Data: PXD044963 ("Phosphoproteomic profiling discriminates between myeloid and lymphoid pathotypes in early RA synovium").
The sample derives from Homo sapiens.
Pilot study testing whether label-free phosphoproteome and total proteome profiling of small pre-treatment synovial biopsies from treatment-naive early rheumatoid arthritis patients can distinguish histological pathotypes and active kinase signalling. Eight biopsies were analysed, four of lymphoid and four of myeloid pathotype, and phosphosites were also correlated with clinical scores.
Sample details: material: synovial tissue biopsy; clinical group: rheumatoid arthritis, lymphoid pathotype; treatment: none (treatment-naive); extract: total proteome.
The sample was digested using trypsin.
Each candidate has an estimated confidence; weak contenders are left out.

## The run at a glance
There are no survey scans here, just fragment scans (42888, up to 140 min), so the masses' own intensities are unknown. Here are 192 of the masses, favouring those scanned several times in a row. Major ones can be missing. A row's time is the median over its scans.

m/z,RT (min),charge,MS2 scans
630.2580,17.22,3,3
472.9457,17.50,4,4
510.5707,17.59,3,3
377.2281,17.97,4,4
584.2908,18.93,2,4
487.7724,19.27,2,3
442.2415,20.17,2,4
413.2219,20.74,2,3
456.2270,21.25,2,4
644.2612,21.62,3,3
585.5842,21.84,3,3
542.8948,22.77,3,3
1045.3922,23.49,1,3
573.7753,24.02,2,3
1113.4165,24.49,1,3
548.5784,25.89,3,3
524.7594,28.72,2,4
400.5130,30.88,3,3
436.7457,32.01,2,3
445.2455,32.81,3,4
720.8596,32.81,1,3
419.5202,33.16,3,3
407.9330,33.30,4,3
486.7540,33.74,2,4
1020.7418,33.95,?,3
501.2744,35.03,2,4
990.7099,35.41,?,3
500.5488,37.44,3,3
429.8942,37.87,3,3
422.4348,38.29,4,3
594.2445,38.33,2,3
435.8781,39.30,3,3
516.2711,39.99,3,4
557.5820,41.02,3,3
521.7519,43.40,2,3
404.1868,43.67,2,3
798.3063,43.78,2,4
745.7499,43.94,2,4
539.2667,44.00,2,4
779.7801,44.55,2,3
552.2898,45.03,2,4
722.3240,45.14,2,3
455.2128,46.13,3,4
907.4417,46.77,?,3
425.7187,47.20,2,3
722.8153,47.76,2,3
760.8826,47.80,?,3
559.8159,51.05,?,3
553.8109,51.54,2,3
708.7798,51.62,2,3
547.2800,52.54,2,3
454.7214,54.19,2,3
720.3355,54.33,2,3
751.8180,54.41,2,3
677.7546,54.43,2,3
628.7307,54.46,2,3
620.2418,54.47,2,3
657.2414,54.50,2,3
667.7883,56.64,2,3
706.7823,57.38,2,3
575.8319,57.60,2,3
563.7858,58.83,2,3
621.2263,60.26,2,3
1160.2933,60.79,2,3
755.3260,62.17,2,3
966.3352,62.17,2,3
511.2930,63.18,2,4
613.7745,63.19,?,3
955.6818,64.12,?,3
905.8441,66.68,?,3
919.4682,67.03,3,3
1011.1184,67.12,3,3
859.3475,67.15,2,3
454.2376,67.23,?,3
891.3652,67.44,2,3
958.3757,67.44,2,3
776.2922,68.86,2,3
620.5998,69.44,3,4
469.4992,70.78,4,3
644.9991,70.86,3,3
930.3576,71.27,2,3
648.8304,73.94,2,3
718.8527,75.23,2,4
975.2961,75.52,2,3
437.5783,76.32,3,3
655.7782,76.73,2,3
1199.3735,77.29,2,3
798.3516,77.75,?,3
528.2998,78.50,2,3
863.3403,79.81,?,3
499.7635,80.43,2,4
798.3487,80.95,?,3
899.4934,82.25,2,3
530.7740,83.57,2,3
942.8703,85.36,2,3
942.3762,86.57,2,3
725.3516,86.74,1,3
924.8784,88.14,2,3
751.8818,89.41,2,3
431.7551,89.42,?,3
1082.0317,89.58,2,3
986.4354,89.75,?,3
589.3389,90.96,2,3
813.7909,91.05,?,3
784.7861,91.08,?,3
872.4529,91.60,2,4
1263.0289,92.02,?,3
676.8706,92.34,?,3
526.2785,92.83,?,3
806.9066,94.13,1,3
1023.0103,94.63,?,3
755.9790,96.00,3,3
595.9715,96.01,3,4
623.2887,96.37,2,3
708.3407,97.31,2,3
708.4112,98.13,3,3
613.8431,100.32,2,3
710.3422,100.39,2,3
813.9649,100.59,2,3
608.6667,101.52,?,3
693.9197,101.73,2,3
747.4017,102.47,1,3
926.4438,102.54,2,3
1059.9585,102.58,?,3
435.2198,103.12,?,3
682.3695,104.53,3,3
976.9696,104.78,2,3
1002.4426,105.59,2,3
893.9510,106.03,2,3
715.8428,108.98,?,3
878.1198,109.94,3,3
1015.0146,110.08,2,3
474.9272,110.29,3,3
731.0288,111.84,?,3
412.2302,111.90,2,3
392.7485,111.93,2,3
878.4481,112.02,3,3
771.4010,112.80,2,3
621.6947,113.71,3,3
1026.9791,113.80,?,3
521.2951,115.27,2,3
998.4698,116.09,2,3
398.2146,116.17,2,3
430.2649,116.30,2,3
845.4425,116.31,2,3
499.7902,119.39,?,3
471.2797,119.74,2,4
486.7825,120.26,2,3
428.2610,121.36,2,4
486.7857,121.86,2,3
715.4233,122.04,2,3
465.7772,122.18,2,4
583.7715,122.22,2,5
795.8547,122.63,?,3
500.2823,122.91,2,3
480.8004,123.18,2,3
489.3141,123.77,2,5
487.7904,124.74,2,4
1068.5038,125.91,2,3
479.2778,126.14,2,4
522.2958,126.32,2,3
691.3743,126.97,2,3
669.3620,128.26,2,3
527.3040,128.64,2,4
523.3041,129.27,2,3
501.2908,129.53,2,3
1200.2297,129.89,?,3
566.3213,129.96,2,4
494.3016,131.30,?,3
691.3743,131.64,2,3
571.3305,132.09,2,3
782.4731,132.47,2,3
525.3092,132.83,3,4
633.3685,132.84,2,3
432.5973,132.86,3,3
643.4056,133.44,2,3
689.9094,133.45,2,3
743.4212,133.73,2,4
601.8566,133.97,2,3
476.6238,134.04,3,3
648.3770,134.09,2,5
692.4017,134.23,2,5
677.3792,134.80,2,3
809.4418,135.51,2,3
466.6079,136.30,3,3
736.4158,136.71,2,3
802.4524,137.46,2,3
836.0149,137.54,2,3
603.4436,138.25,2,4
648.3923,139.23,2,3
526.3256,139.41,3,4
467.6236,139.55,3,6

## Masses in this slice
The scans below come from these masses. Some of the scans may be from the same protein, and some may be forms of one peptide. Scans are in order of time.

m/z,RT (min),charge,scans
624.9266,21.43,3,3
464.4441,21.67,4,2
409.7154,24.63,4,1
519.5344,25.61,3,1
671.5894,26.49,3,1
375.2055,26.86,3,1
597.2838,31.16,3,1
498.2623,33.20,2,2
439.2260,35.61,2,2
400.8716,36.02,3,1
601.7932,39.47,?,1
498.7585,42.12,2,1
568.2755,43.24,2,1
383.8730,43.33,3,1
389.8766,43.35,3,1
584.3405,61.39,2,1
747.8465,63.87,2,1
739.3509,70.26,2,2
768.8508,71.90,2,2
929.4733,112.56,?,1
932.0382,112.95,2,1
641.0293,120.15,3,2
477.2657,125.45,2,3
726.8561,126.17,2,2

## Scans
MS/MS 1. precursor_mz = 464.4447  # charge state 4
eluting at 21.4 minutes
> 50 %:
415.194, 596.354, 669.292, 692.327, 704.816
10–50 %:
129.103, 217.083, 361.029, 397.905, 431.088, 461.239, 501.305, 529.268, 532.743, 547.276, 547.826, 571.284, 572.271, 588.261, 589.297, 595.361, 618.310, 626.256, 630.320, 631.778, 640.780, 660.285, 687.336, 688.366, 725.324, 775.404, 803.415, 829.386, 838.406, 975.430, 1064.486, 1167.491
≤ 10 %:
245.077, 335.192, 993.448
Peak identities: 335.192 y3 +STK, 630.320 y6 +GTH, 993.448 y9 +D(-h2o)HE, 1064.486 y10 +A, 532.743 y10++, 640.780 y12++ +SE, 669.292 y13++ +G, 704.816 y14++ +A, 129.103 y1-H2O, 975.430 y9-H2O, 588.261 y11-H2O++, 631.778 y12-H2O++, 660.285 y13-H2O++
Hits:
#1 MADEAGSEAD(-h2o)HEGTHSTK	30%
#2 MADEAGSEADHE(-h2o)GTHSTK	10%
Localization is not certain.

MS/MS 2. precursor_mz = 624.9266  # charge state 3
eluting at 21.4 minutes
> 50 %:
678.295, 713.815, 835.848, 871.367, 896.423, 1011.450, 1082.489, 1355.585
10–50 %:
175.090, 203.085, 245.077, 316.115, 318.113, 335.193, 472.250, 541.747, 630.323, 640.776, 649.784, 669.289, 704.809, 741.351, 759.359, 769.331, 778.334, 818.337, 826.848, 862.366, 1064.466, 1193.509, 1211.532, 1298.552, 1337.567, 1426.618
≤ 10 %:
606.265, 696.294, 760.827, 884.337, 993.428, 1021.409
Peak identities: 335.193 y3 +STK, 472.250 y4 +H, 630.323 y6 +GT, 759.359 y7 +E, 896.423 y8 +H, 1011.450 y9 +D, 1082.489 y10 +A, 541.747 y10++, 1211.532 y11 +E, 606.265 y11++, 1298.552 y12 +S, 649.784 y12++, 1355.585 y13 +G, 678.295 y13++, 1426.618 y14 +A, 713.815 y14++, 778.334 y15++ +E, 835.848 y16++ +D, 871.367 y17++ +A, 203.085 b2 +MA, 318.113 b3 +D, 741.351 y7-H2O, 1193.509 y11-H2O, 640.776 y12-H2O++, 1337.567 y13-H2O, 669.289 y13-H2O++, 704.809 y14-H2O++, 769.331 y15-H2O++, 826.848 y16-H2O++, 862.366 y17-H2O++, 175.090 a2, 245.077 internal DE, 316.115 internal ADE
Hits:
#1 MADEAGSEADHEGTHSTK	99%

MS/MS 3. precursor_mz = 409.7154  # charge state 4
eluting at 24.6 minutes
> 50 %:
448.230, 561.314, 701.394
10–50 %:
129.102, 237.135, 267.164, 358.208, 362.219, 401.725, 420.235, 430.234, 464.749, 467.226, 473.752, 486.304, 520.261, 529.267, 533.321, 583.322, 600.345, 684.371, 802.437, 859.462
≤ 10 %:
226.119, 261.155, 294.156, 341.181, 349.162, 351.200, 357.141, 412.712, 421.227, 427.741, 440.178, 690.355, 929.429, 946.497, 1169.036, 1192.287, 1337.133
Peak identities: 261.155 y2 +NK, 358.208 y3 +P, 486.304 y4 +K, 600.345 y5 +N, 701.394 y6 +T, 351.200 y6++, 802.437 y7 +T, 401.725 y7++, 859.462 y8 +G, 430.234 y8++, 946.497 y9 +S, 473.752 y9++, 237.135 b2 +VH, 294.156 b3 +G, 448.230 b5 +PG, 561.314 b6 +I, 690.355 b7 +Q(deam), 129.102 y1-H2O, 341.181 y3-NH3, 583.322 y5-NH3, 684.371 y6-NH3, 421.227 y8-H2O++, 464.749 y9-H2O++, 529.267 y10-H2O++, 420.235 a5, 533.321 a6, 349.162 internal HGPG
Hits:
#1 VHGPGIQ(deam)SGTTNKPNK	98%

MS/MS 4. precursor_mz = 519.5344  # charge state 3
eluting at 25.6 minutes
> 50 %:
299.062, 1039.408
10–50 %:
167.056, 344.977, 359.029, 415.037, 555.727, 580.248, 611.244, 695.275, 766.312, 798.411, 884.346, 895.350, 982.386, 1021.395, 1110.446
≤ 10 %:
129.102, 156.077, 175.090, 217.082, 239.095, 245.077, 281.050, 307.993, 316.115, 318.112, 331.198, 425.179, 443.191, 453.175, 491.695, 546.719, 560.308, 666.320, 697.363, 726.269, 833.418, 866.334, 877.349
Relative to scan 2, this peptide measures about 316.18 Da lighter. Shared peaks include scan 2's b3. Moved by the same mass: scan 2's y4 to 156.077 (y1 here), y7 to 443.191 (y4 here), y8 to 580.248 (y5 here), y9 to 695.275 (y6 here), y10 to 766.312 (y7 here).
Peak identities: 156.077 y1 +H, 443.191 y4 +EGT, 580.248 y5 +H, 695.275 y6 +D, 766.312 y7 +A, 895.350 y8 +E, 982.386 y9 +S, 491.695 y9++, 1039.408 y10 +G, 1110.446 y11 +A, 555.727 y11++, 318.112 b3 +MAD, 425.179 y4-H2O, 877.349 y8-H2O, 1021.395 y10-H2O, 546.719 y11-H2O++, 611.244 y12-H2O++, 175.090 a2, 217.082 internal SE, 245.077 internal DE, 316.115 internal ADE, 453.175 internal EADH
Hits:
#1 MADEAGSEADHEGTH	99%

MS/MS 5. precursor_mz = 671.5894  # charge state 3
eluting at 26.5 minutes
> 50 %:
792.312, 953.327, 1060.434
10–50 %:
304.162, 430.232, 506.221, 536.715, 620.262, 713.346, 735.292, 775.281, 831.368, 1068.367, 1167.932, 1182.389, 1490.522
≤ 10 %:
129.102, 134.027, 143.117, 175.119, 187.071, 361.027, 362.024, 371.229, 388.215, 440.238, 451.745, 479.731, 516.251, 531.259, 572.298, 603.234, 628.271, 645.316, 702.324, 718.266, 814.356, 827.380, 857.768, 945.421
Peak identities: none
Hits: unassigned

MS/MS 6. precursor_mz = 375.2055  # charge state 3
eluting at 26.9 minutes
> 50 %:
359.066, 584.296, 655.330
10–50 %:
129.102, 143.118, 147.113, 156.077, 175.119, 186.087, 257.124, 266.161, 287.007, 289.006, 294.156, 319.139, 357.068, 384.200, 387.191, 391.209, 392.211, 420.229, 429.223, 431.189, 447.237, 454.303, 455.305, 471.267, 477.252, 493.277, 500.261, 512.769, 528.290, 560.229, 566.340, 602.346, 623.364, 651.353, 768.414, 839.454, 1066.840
Peak identities: 156.077 y1 +H, 319.139 y2 +Y, 447.237 y3 +K, 584.296 y4 +H, 655.330 y5 +A, 768.414 y6 +L, 839.454 y7 +A, 420.229 y7++, 477.252 y8++ +N, 512.769 y9++ +A, 429.223 y3-H2O, 143.118 a2, 257.124 internal ANA, 500.261 internal AHKY
Hits:
#1 VANALAHKYH	99%

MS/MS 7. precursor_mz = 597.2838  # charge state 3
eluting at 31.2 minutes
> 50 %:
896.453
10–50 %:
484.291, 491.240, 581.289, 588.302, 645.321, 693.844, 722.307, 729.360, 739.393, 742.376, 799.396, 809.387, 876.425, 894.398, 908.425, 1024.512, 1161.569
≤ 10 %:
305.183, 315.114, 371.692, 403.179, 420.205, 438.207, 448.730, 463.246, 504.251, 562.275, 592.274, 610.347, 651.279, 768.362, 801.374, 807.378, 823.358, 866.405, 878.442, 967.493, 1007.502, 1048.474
Peak identities: 305.183 y3 +ASK, 420.205 y4 +D, 588.302 y6 +PA, 645.321 y7 +G, 742.376 y8 +P, 371.692 y8++, 799.396 y9 +G, 896.453 y10 +P, 448.730 y10++, 967.493 y11 +A, 1024.512 y12 +G, 1161.569 y13 +H, 581.289 y13++, 693.844 y15++ +PQ, 729.360 y16++ +A, 809.387 y17++ +C(cam), 823.358 b8, 894.398 b9 +A, 1048.474 b11 +PG, 403.179 y4-NH3, 878.442 y10-H2O, 504.251 y12-NH3++, 315.114 b3-H2O, 866.405 a9, 491.240 internal PQHGA
Hits:
#1 ATC(cam)APQHGAPGPGPADASK	90%

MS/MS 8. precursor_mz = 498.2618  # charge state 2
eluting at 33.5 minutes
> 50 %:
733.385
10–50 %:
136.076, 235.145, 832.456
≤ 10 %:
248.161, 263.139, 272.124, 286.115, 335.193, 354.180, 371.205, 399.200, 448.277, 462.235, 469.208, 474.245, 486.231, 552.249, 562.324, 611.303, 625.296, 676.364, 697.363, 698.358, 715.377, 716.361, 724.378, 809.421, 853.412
Peak identities: 248.161 y2 +TK, 335.193 y3 +S, 448.277 y4 +I, 562.324 y5 +N, 676.364 y6 +N, 733.385 y7 +G, 832.456 y8 +V, 263.139 b2 +YV, 715.377 y7-H2O, 716.361 y7-NH3, 235.145 a2, 286.115 internal GNN, 399.200 internal GNNI, 136.076 Y immonium
Hits:
#1 YVGNNISTK	99%

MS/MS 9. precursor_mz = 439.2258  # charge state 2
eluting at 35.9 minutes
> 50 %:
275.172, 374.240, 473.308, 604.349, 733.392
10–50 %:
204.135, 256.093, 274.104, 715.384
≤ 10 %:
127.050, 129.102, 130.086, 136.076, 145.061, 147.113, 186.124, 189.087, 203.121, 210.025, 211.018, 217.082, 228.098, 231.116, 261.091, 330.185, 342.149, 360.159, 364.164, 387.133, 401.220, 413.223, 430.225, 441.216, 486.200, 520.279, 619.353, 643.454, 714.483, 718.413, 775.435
Peak identities: 147.113 y1 +K, 204.135 y2 +G, 275.172 y3 +A, 374.240 y4 +V, 473.308 y5 +V, 604.349 y6 +M, 733.392 y7 +E, 145.061 b2 +GS, 274.104 b3 +E, 129.102 y1-H2O, 130.086 y1-NH3, 186.124 y2-H2O, 715.384 y7-H2O, 127.050 b2-H2O, 256.093 b3-H2O, 387.133 b4-H2O, 486.200 b5-H2O, 430.225 precursor-H2O++, 189.087 internal SE-CO, 203.121 internal MV-CO, 217.082 internal SE, 231.116 internal MV, 261.091 internal EM, 330.185 internal MVV, 342.149 internal EMV-H2O, 360.159 internal EMV, 401.220 internal MVVA
Hits:
#1 GSEMVVAGK	99%

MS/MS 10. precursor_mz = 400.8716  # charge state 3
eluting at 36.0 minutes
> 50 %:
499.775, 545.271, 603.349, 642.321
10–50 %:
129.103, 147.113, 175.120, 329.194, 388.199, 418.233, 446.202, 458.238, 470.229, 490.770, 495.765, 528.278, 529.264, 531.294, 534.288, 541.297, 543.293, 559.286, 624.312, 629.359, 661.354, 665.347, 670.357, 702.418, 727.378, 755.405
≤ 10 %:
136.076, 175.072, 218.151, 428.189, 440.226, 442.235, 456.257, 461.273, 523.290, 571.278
Peak identities: 175.120 y1 +R, 329.194 y3 +GP, 458.238 y4 +E, 545.271 y5 +S, 642.321 y6 +P, 755.405 y7 +L, 456.257 y8++ +R, 499.775 y9++ +S, 543.293 y10++ +S, 446.202 b4, 559.286 b5 +L, 440.226 y4-H2O, 624.312 y6-H2O, 490.770 y9-H2O++, 534.288 y10-H2O++, 428.189 b4-H2O, 175.072 a2, 531.294 a5
Hits:
#1 DSSRLPSEGPR	99%

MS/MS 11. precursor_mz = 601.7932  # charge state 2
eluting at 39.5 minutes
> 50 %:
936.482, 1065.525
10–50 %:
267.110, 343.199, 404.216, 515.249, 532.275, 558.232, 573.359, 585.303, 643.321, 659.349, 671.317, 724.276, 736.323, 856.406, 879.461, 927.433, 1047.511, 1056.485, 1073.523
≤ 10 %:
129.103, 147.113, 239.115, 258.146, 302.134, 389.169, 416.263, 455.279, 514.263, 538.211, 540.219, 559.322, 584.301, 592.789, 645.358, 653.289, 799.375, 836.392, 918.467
Peak identities: 147.113 y1 +K, 404.216 y4 +GAE, 532.275 y5 +Q, 645.358 y6 +I, 879.461 y8 +SF, 936.482 y9 +G, 1065.525 y10 +E, 267.110 b2 +HE, 558.232 b5 +GSF, 671.317 b6 +I, 799.375 b7 +Q, 856.406 b8 +G, 927.433 b9 +A, 1056.485 b10 +E, 129.103 y1-H2O, 258.146 y2-H2O, 514.263 y5-H2O, 515.249 y5-NH3, 918.467 y9-H2O, 1047.511 y10-H2O, 540.219 b5-H2O, 239.115 a2, 643.321 a6, 592.789 precursor-H2O++
Hits:
#1 HEGSFIQGAEK	99%

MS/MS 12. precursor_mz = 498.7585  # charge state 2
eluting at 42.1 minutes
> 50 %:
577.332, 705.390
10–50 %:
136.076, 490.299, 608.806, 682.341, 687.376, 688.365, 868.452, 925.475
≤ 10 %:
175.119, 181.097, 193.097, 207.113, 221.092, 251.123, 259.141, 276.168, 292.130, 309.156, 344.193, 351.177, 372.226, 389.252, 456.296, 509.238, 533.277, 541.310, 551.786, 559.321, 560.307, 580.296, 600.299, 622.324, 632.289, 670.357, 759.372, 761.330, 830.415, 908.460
Peak identities: 175.119 y1 +R, 276.168 y2 +T, 389.252 y3 +L, 490.299 y4 +T, 577.332 y5 +S, 705.390 y6 +Q, 868.452 y7 +Y, 925.475 y8 +G, 292.130 b3 +AGY, 259.141 y2-NH3, 372.226 y3-NH3, 559.321 y5-H2O, 560.307 y5-NH3, 687.376 y6-H2O, 688.365 y6-NH3, 344.193 y6-H2O++, 193.097 internal GY-CO, 221.092 internal GY, 136.076 Y immonium
Hits:
#1 AGYQSTLTR	99%

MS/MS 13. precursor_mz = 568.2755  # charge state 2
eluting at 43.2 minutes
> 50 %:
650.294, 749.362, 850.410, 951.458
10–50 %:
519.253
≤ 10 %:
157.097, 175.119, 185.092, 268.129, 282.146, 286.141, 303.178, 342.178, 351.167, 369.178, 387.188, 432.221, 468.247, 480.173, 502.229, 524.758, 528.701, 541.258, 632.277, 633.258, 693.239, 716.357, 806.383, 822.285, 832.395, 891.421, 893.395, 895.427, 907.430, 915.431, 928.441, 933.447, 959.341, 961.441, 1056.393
Peak identities: 175.119 y1 +R, 303.178 y3 +GA, 432.221 y4 +E, 519.253 y5 +S, 650.294 y6 +M, 749.362 y7 +V, 850.410 y8 +T, 951.458 y9 +T, 524.758 y10++ +P, 185.092 b2 +SP, 286.141 b3 +T, 387.188 b4 +T, 502.229 y5-NH3, 632.277 y6-H2O, 832.395 y8-H2O, 933.447 y9-H2O, 268.129 b3-H2O, 369.178 b4-H2O, 468.247 b5-H2O, 157.097 a2
Hits:
#1 SPTTVMSEGAR	99%

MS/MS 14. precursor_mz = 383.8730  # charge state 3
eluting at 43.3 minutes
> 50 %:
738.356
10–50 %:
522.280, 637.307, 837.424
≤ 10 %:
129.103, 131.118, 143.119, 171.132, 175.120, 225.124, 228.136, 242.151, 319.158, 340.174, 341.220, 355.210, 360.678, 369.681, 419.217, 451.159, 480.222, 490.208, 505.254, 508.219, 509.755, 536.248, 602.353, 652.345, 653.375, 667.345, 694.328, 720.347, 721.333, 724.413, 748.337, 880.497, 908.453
Peak identities: 175.120 y1 +R, 522.280 y4 +D(-h2o)HI, 637.307 y5 +D, 319.158 y5++, 738.356 y6 +T, 369.681 y6++, 837.424 y7 +V, 419.217 y7++, 908.453 y8 +A, 242.151 b2 +LQ, 505.254 y4-NH3, 720.347 y6-H2O, 721.333 y6-NH3, 360.678 y6-H2O++, 509.755 y9-H2O++, 225.124 b2-NH3, 451.159 internal TDD(-h2o)H
Hits:
#1 LQAVTDD(-h2o)HIR	85%

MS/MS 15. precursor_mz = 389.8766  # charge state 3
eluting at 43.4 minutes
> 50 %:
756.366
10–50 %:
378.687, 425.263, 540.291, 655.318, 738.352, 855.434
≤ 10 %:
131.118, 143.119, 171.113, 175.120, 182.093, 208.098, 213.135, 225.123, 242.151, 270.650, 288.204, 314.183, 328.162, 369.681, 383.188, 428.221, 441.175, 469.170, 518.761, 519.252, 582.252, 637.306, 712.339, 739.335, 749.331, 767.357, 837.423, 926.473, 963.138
Compared with scan 14, this peptide measures about 18.01 Da heavier. The peaks in common include scan 14's b2 and y1. Moved by the same mass, divided by the ion's charge: scan 14's y4 to 540.291, y5 to 655.318, y5++ to 328.162, y6 to 756.366, y6++ to 378.687.
Peak identities: 175.120 y1 +R, 288.204 y2 +I, 425.263 y3 +H, 213.135 y3++, 540.291 y4 +D, 270.650 y4++, 655.318 y5 +D, 328.162 y5++, 756.366 y6 +T, 378.687 y6++, 855.434 y7 +V, 428.221 y7++, 926.473 y8 +A, 242.151 b2 +LQ, 637.306 y5-H2O, 738.352 y6-H2O, 739.335 y6-NH3, 369.681 y6-H2O++, 837.423 y7-H2O, 518.761 y9-H2O++, 519.252 y9-NH3++, 225.123 b2-NH3, 143.119 internal AV-CO, 171.113 internal AV, 469.170 internal TDDH
Hits:
#1 LQAVTDDHIR	99%

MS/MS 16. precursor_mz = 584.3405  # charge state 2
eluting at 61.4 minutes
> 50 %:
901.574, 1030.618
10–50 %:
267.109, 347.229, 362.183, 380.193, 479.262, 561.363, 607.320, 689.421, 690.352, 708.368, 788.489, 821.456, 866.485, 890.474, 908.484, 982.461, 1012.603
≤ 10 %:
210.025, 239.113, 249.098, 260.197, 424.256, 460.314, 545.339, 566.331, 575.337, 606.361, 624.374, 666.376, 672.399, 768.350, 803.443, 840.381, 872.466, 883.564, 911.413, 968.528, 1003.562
Peak identities: 260.197 y2 +LK, 347.229 y3 +S, 460.314 y4 +L, 561.363 y5 +T, 689.421 y6 +Q, 788.489 y7 +V, 901.574 y8 +I, 1030.618 y9 +E, 267.109 b2 +HE, 380.193 b3 +I, 479.262 b4 +V, 607.320 b5 +Q, 708.368 b6 +T, 821.456 b7 +L, 908.484 b8 +S, 672.399 y6-NH3, 883.564 y8-H2O, 1012.603 y9-H2O, 249.098 b2-H2O, 362.183 b3-H2O, 690.352 b6-H2O, 803.443 b7-H2O, 890.474 b8-H2O, 1003.562 b9-H2O, 239.113 a2, 575.337 precursor-H2O++
Hits:
#1 HEIVQTLSLK	99%

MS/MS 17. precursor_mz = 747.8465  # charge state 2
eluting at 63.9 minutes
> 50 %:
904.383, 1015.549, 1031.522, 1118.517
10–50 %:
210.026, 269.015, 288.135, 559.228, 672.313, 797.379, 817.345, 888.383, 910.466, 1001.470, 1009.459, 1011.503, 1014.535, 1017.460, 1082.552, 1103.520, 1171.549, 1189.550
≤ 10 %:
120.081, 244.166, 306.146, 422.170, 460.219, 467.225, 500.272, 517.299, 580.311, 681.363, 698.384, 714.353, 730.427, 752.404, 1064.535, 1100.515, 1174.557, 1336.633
Peak identities: none
Hits: unidentified

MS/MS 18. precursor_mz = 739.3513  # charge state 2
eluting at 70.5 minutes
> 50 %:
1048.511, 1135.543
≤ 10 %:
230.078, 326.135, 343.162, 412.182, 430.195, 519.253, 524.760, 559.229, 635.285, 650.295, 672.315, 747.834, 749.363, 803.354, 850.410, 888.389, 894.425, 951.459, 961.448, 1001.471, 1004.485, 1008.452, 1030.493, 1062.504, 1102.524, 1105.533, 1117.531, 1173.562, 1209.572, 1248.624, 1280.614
Compared with scan 13, this peptide measures about 342.15 Da heavier. Recurring here: scan 13's y5, y6, y7, y8, y9 and y10++.
Peak identities: 519.253 y5, 650.295 y6 +M, 749.363 y7 +V, 850.410 y8 +T, 951.459 y9 +T, 1048.511 y10 +P, 524.760 y10++, 1135.543 y11 +S, 1248.624 y12 +L, 230.078 b2 +ND, 343.162 b3 +L, 430.195 b4 +S, 1030.493 y10-H2O, 1117.531 y11-H2O, 326.135 b3-NH3, 412.182 b4-H2O
Hits:
#1 NDLSPTTVMSEGAR	99%

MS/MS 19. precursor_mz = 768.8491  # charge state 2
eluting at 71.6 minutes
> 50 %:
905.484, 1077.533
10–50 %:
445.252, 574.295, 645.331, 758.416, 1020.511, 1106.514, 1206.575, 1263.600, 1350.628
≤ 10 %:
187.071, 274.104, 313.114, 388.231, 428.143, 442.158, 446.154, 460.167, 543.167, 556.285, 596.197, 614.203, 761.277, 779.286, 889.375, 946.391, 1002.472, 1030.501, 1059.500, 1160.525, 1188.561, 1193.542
Peak identities: 388.231 y4, 445.252 y5 +G, 574.295 y6 +E, 645.331 y7 +A, 758.416 y8 +L, 905.484 y9 +F, 1020.511 y10 +D, 1077.533 y11 +G, 1206.575 y12 +E, 1263.600 y13 +G, 1350.628 y14 +S, 187.071 b2 +AD, 274.104 b3 +S, 460.167 b5 +GE, 779.286 b8 +GDF, 556.285 y6-H2O, 1188.561 y12-H2O, 313.114 b4-H2O, 442.158 b5-H2O, 614.203 b7-H2O, 761.277 b8-H2O
Hits:
#1 ADSGEGDFLAEGGGVR	99%

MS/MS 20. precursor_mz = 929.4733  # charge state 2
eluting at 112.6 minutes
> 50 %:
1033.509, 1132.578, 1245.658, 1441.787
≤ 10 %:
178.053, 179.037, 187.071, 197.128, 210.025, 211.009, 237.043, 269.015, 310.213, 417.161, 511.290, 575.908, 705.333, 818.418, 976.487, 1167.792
Peak identities: 705.333 y6, 818.418 y7 +L, 976.487 y9 +SA, 1033.509 y10 +G, 1132.578 y11 +V, 1245.658 y12 +I, 1441.787 y14 +PV, 187.071 b2 +GE, 417.161 b4 +ET, 197.128 internal PV, 310.213 internal PVI
Hits:
#1 GEETPVIVGSALC(cam)ALEGR	90%

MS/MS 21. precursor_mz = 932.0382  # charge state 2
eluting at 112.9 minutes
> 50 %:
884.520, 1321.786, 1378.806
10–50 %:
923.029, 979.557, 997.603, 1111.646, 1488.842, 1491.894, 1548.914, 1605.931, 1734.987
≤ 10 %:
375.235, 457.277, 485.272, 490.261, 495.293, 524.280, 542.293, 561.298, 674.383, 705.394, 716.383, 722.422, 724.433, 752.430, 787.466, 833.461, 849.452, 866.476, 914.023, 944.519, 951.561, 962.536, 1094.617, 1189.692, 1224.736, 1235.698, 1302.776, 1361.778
Peak identities: 375.235 y3 +VTR, 490.261 y4 +D, 561.298 y5 +A, 674.383 y6 +L, 787.466 y7 +L, 884.520 y8 +P, 997.603 y9 +I, 1111.646 y10 +N, 1224.736 y11 +L, 1321.786 y12 +P, 1378.806 y13 +G, 1491.894 y14 +L, 1548.914 y15 +G, 1605.931 y16 +G, 1734.987 y17 +E, 485.272 b5, 542.293 b6 +G, 752.430 b8 +PL, 866.476 b9 +N, 979.557 b10 +I, 1189.692 b12 +PL, 1302.776 b13 +L, 1488.842 b15 +AD, 1094.617 y10-NH3, 1361.778 y13-NH3, 524.280 b6-H2O, 849.452 b9-NH3, 962.536 b10-NH3, 457.277 a5, 724.433 a8, 951.561 a10, 923.029 precursor-H2O++
Hits:
#1 KEGGLGPLNIPLLADVTR	99%

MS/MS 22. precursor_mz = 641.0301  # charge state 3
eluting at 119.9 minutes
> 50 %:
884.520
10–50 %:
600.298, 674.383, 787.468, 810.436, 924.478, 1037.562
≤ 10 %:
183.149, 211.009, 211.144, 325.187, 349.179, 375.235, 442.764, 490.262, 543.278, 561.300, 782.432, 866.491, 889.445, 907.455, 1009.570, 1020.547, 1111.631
Compared with scan 21, the neutral mass is about 58.01 Da heavier. The peaks in common include that scan's y3, y4, y5, y6, y7 and y8. Moved by the same mass: scan 21's b5 to 543.278, b6 to 600.298, b8 to 810.436, b9 to 924.478, b10 to 1037.562.
Peak identities: 375.235 y3 +VTR, 490.262 y4 +D, 561.300 y5 +A, 674.383 y6 +L, 787.468 y7 +L, 884.520 y8 +P, 442.764 y8++, 543.278 b5, 600.298 b6 +G, 349.179 b7++ +P, 810.436 b8 +L, 924.478 b9 +N, 1037.562 b10 +I, 907.455 b9-NH3, 1009.570 a10, 183.149 internal PL-CO, 211.144 internal PL, 325.187 internal PLN
Hits:
#1 K(cm)EGGLGPLNIPLLADVTR	70%

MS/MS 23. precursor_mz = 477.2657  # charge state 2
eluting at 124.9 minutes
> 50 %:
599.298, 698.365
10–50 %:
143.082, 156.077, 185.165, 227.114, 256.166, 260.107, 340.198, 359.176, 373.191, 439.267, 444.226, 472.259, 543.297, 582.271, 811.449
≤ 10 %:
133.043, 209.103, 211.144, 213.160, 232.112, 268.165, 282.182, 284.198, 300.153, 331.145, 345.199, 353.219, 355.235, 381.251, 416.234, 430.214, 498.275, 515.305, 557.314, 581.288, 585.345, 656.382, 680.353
Peak identities: 599.298 y4, 300.153 y4++, 698.365 y5 +V, 811.449 y6 +L, 143.082 b1 +(carb)-V, 256.166 b2 +L, 355.235 b3 +V, 581.288 y4-H2O, 582.271 y4-NH3, 680.353 y5-H2O
Hits:
#1 (carb)-VLVWHTR	45%

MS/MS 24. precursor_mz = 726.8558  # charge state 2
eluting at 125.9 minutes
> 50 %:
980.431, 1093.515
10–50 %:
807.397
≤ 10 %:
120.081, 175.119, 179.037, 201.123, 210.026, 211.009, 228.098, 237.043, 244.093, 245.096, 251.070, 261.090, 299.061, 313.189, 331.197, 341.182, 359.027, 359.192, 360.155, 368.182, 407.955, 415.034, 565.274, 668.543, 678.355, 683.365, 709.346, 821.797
Peak identities: 175.119 y1 +R, 201.123 b2 +SI, 359.192 b4 +SA, 678.355 b6 +RY, 341.182 b4-H2O, 331.197 a4
Hits:
#1 SISARYAEERDR	30%

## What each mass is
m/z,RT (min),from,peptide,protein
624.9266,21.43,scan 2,MADEAGSEADHEGTHSTK,FGA
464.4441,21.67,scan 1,MADEAGSEAD(-h2o)HEGTHSTK (only a guess),"FGA, if the peptide is right"
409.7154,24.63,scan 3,VHGPGIQ(deam)SGTTNKPNK,FLNA
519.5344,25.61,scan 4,MADEAGSEADHEGTH,FGA
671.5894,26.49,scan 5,not assigned,-
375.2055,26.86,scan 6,VANALAHKYH,HBB (or a close relative)
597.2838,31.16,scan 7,ATC(cam)APQHGAPGPGPADASK,FLNA
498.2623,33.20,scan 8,YVGNNISTK,EPB42
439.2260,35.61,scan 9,GSEMVVAGK,ITIH4
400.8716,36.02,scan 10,DSSRLPSEGPR,BLVRB
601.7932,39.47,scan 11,HEGSFIQGAEK,C6
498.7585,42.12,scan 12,AGYQSTLTR,FBN1
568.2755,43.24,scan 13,SPTTVMSEGAR,BLVRB
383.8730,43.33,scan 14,LQAVTDD(-h2o)HIR,BLVRB
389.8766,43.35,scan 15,LQAVTDDHIR,BLVRB
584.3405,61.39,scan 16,HEIVQTLSLK,SELENBP1
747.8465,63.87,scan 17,not assigned,-
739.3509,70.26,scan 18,NDLSPTTVMSEGAR,BLVRB
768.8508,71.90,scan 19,ADSGEGDFLAEGGGVR,FGA
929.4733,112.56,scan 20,GEETPVIVGSALC(cam)ALEGR,TUFM
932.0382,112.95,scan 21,KEGGLGPLNIPLLADVTR,PRDX2
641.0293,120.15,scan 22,K(cm)EGGLGPLNIPLLADVTR (uncertain),"PRDX2, if the peptide is right"
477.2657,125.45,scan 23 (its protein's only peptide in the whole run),(carb)-VLVWHTR (only a guess),"B3GAT2 (or a close relative), if the peptide is right (rests on one peptide)"
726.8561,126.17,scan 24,SISARYAEERDR (only a guess),-

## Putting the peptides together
- Scans 2, 4 and 19: 3 peptides of Fibrinogen alpha chain (FGA, P02671). These scans cover residues 20-35 and 603-620 of its 866 residues. Scan 1 may belong here too.
- Scans 3 and 7: 2 peptides of Filamin-A (FLNA, P21333). These scans cover residues 1360-1375 and 2541-2559 of its 2647 residues.
- Scans 10, 13, 14, 15 and 18: 4 peptides of Flavin reductase (NADPH) (BLVRB, P30043). These scans cover residues 36-46, 79-92 and 125-134 of its 206 residues.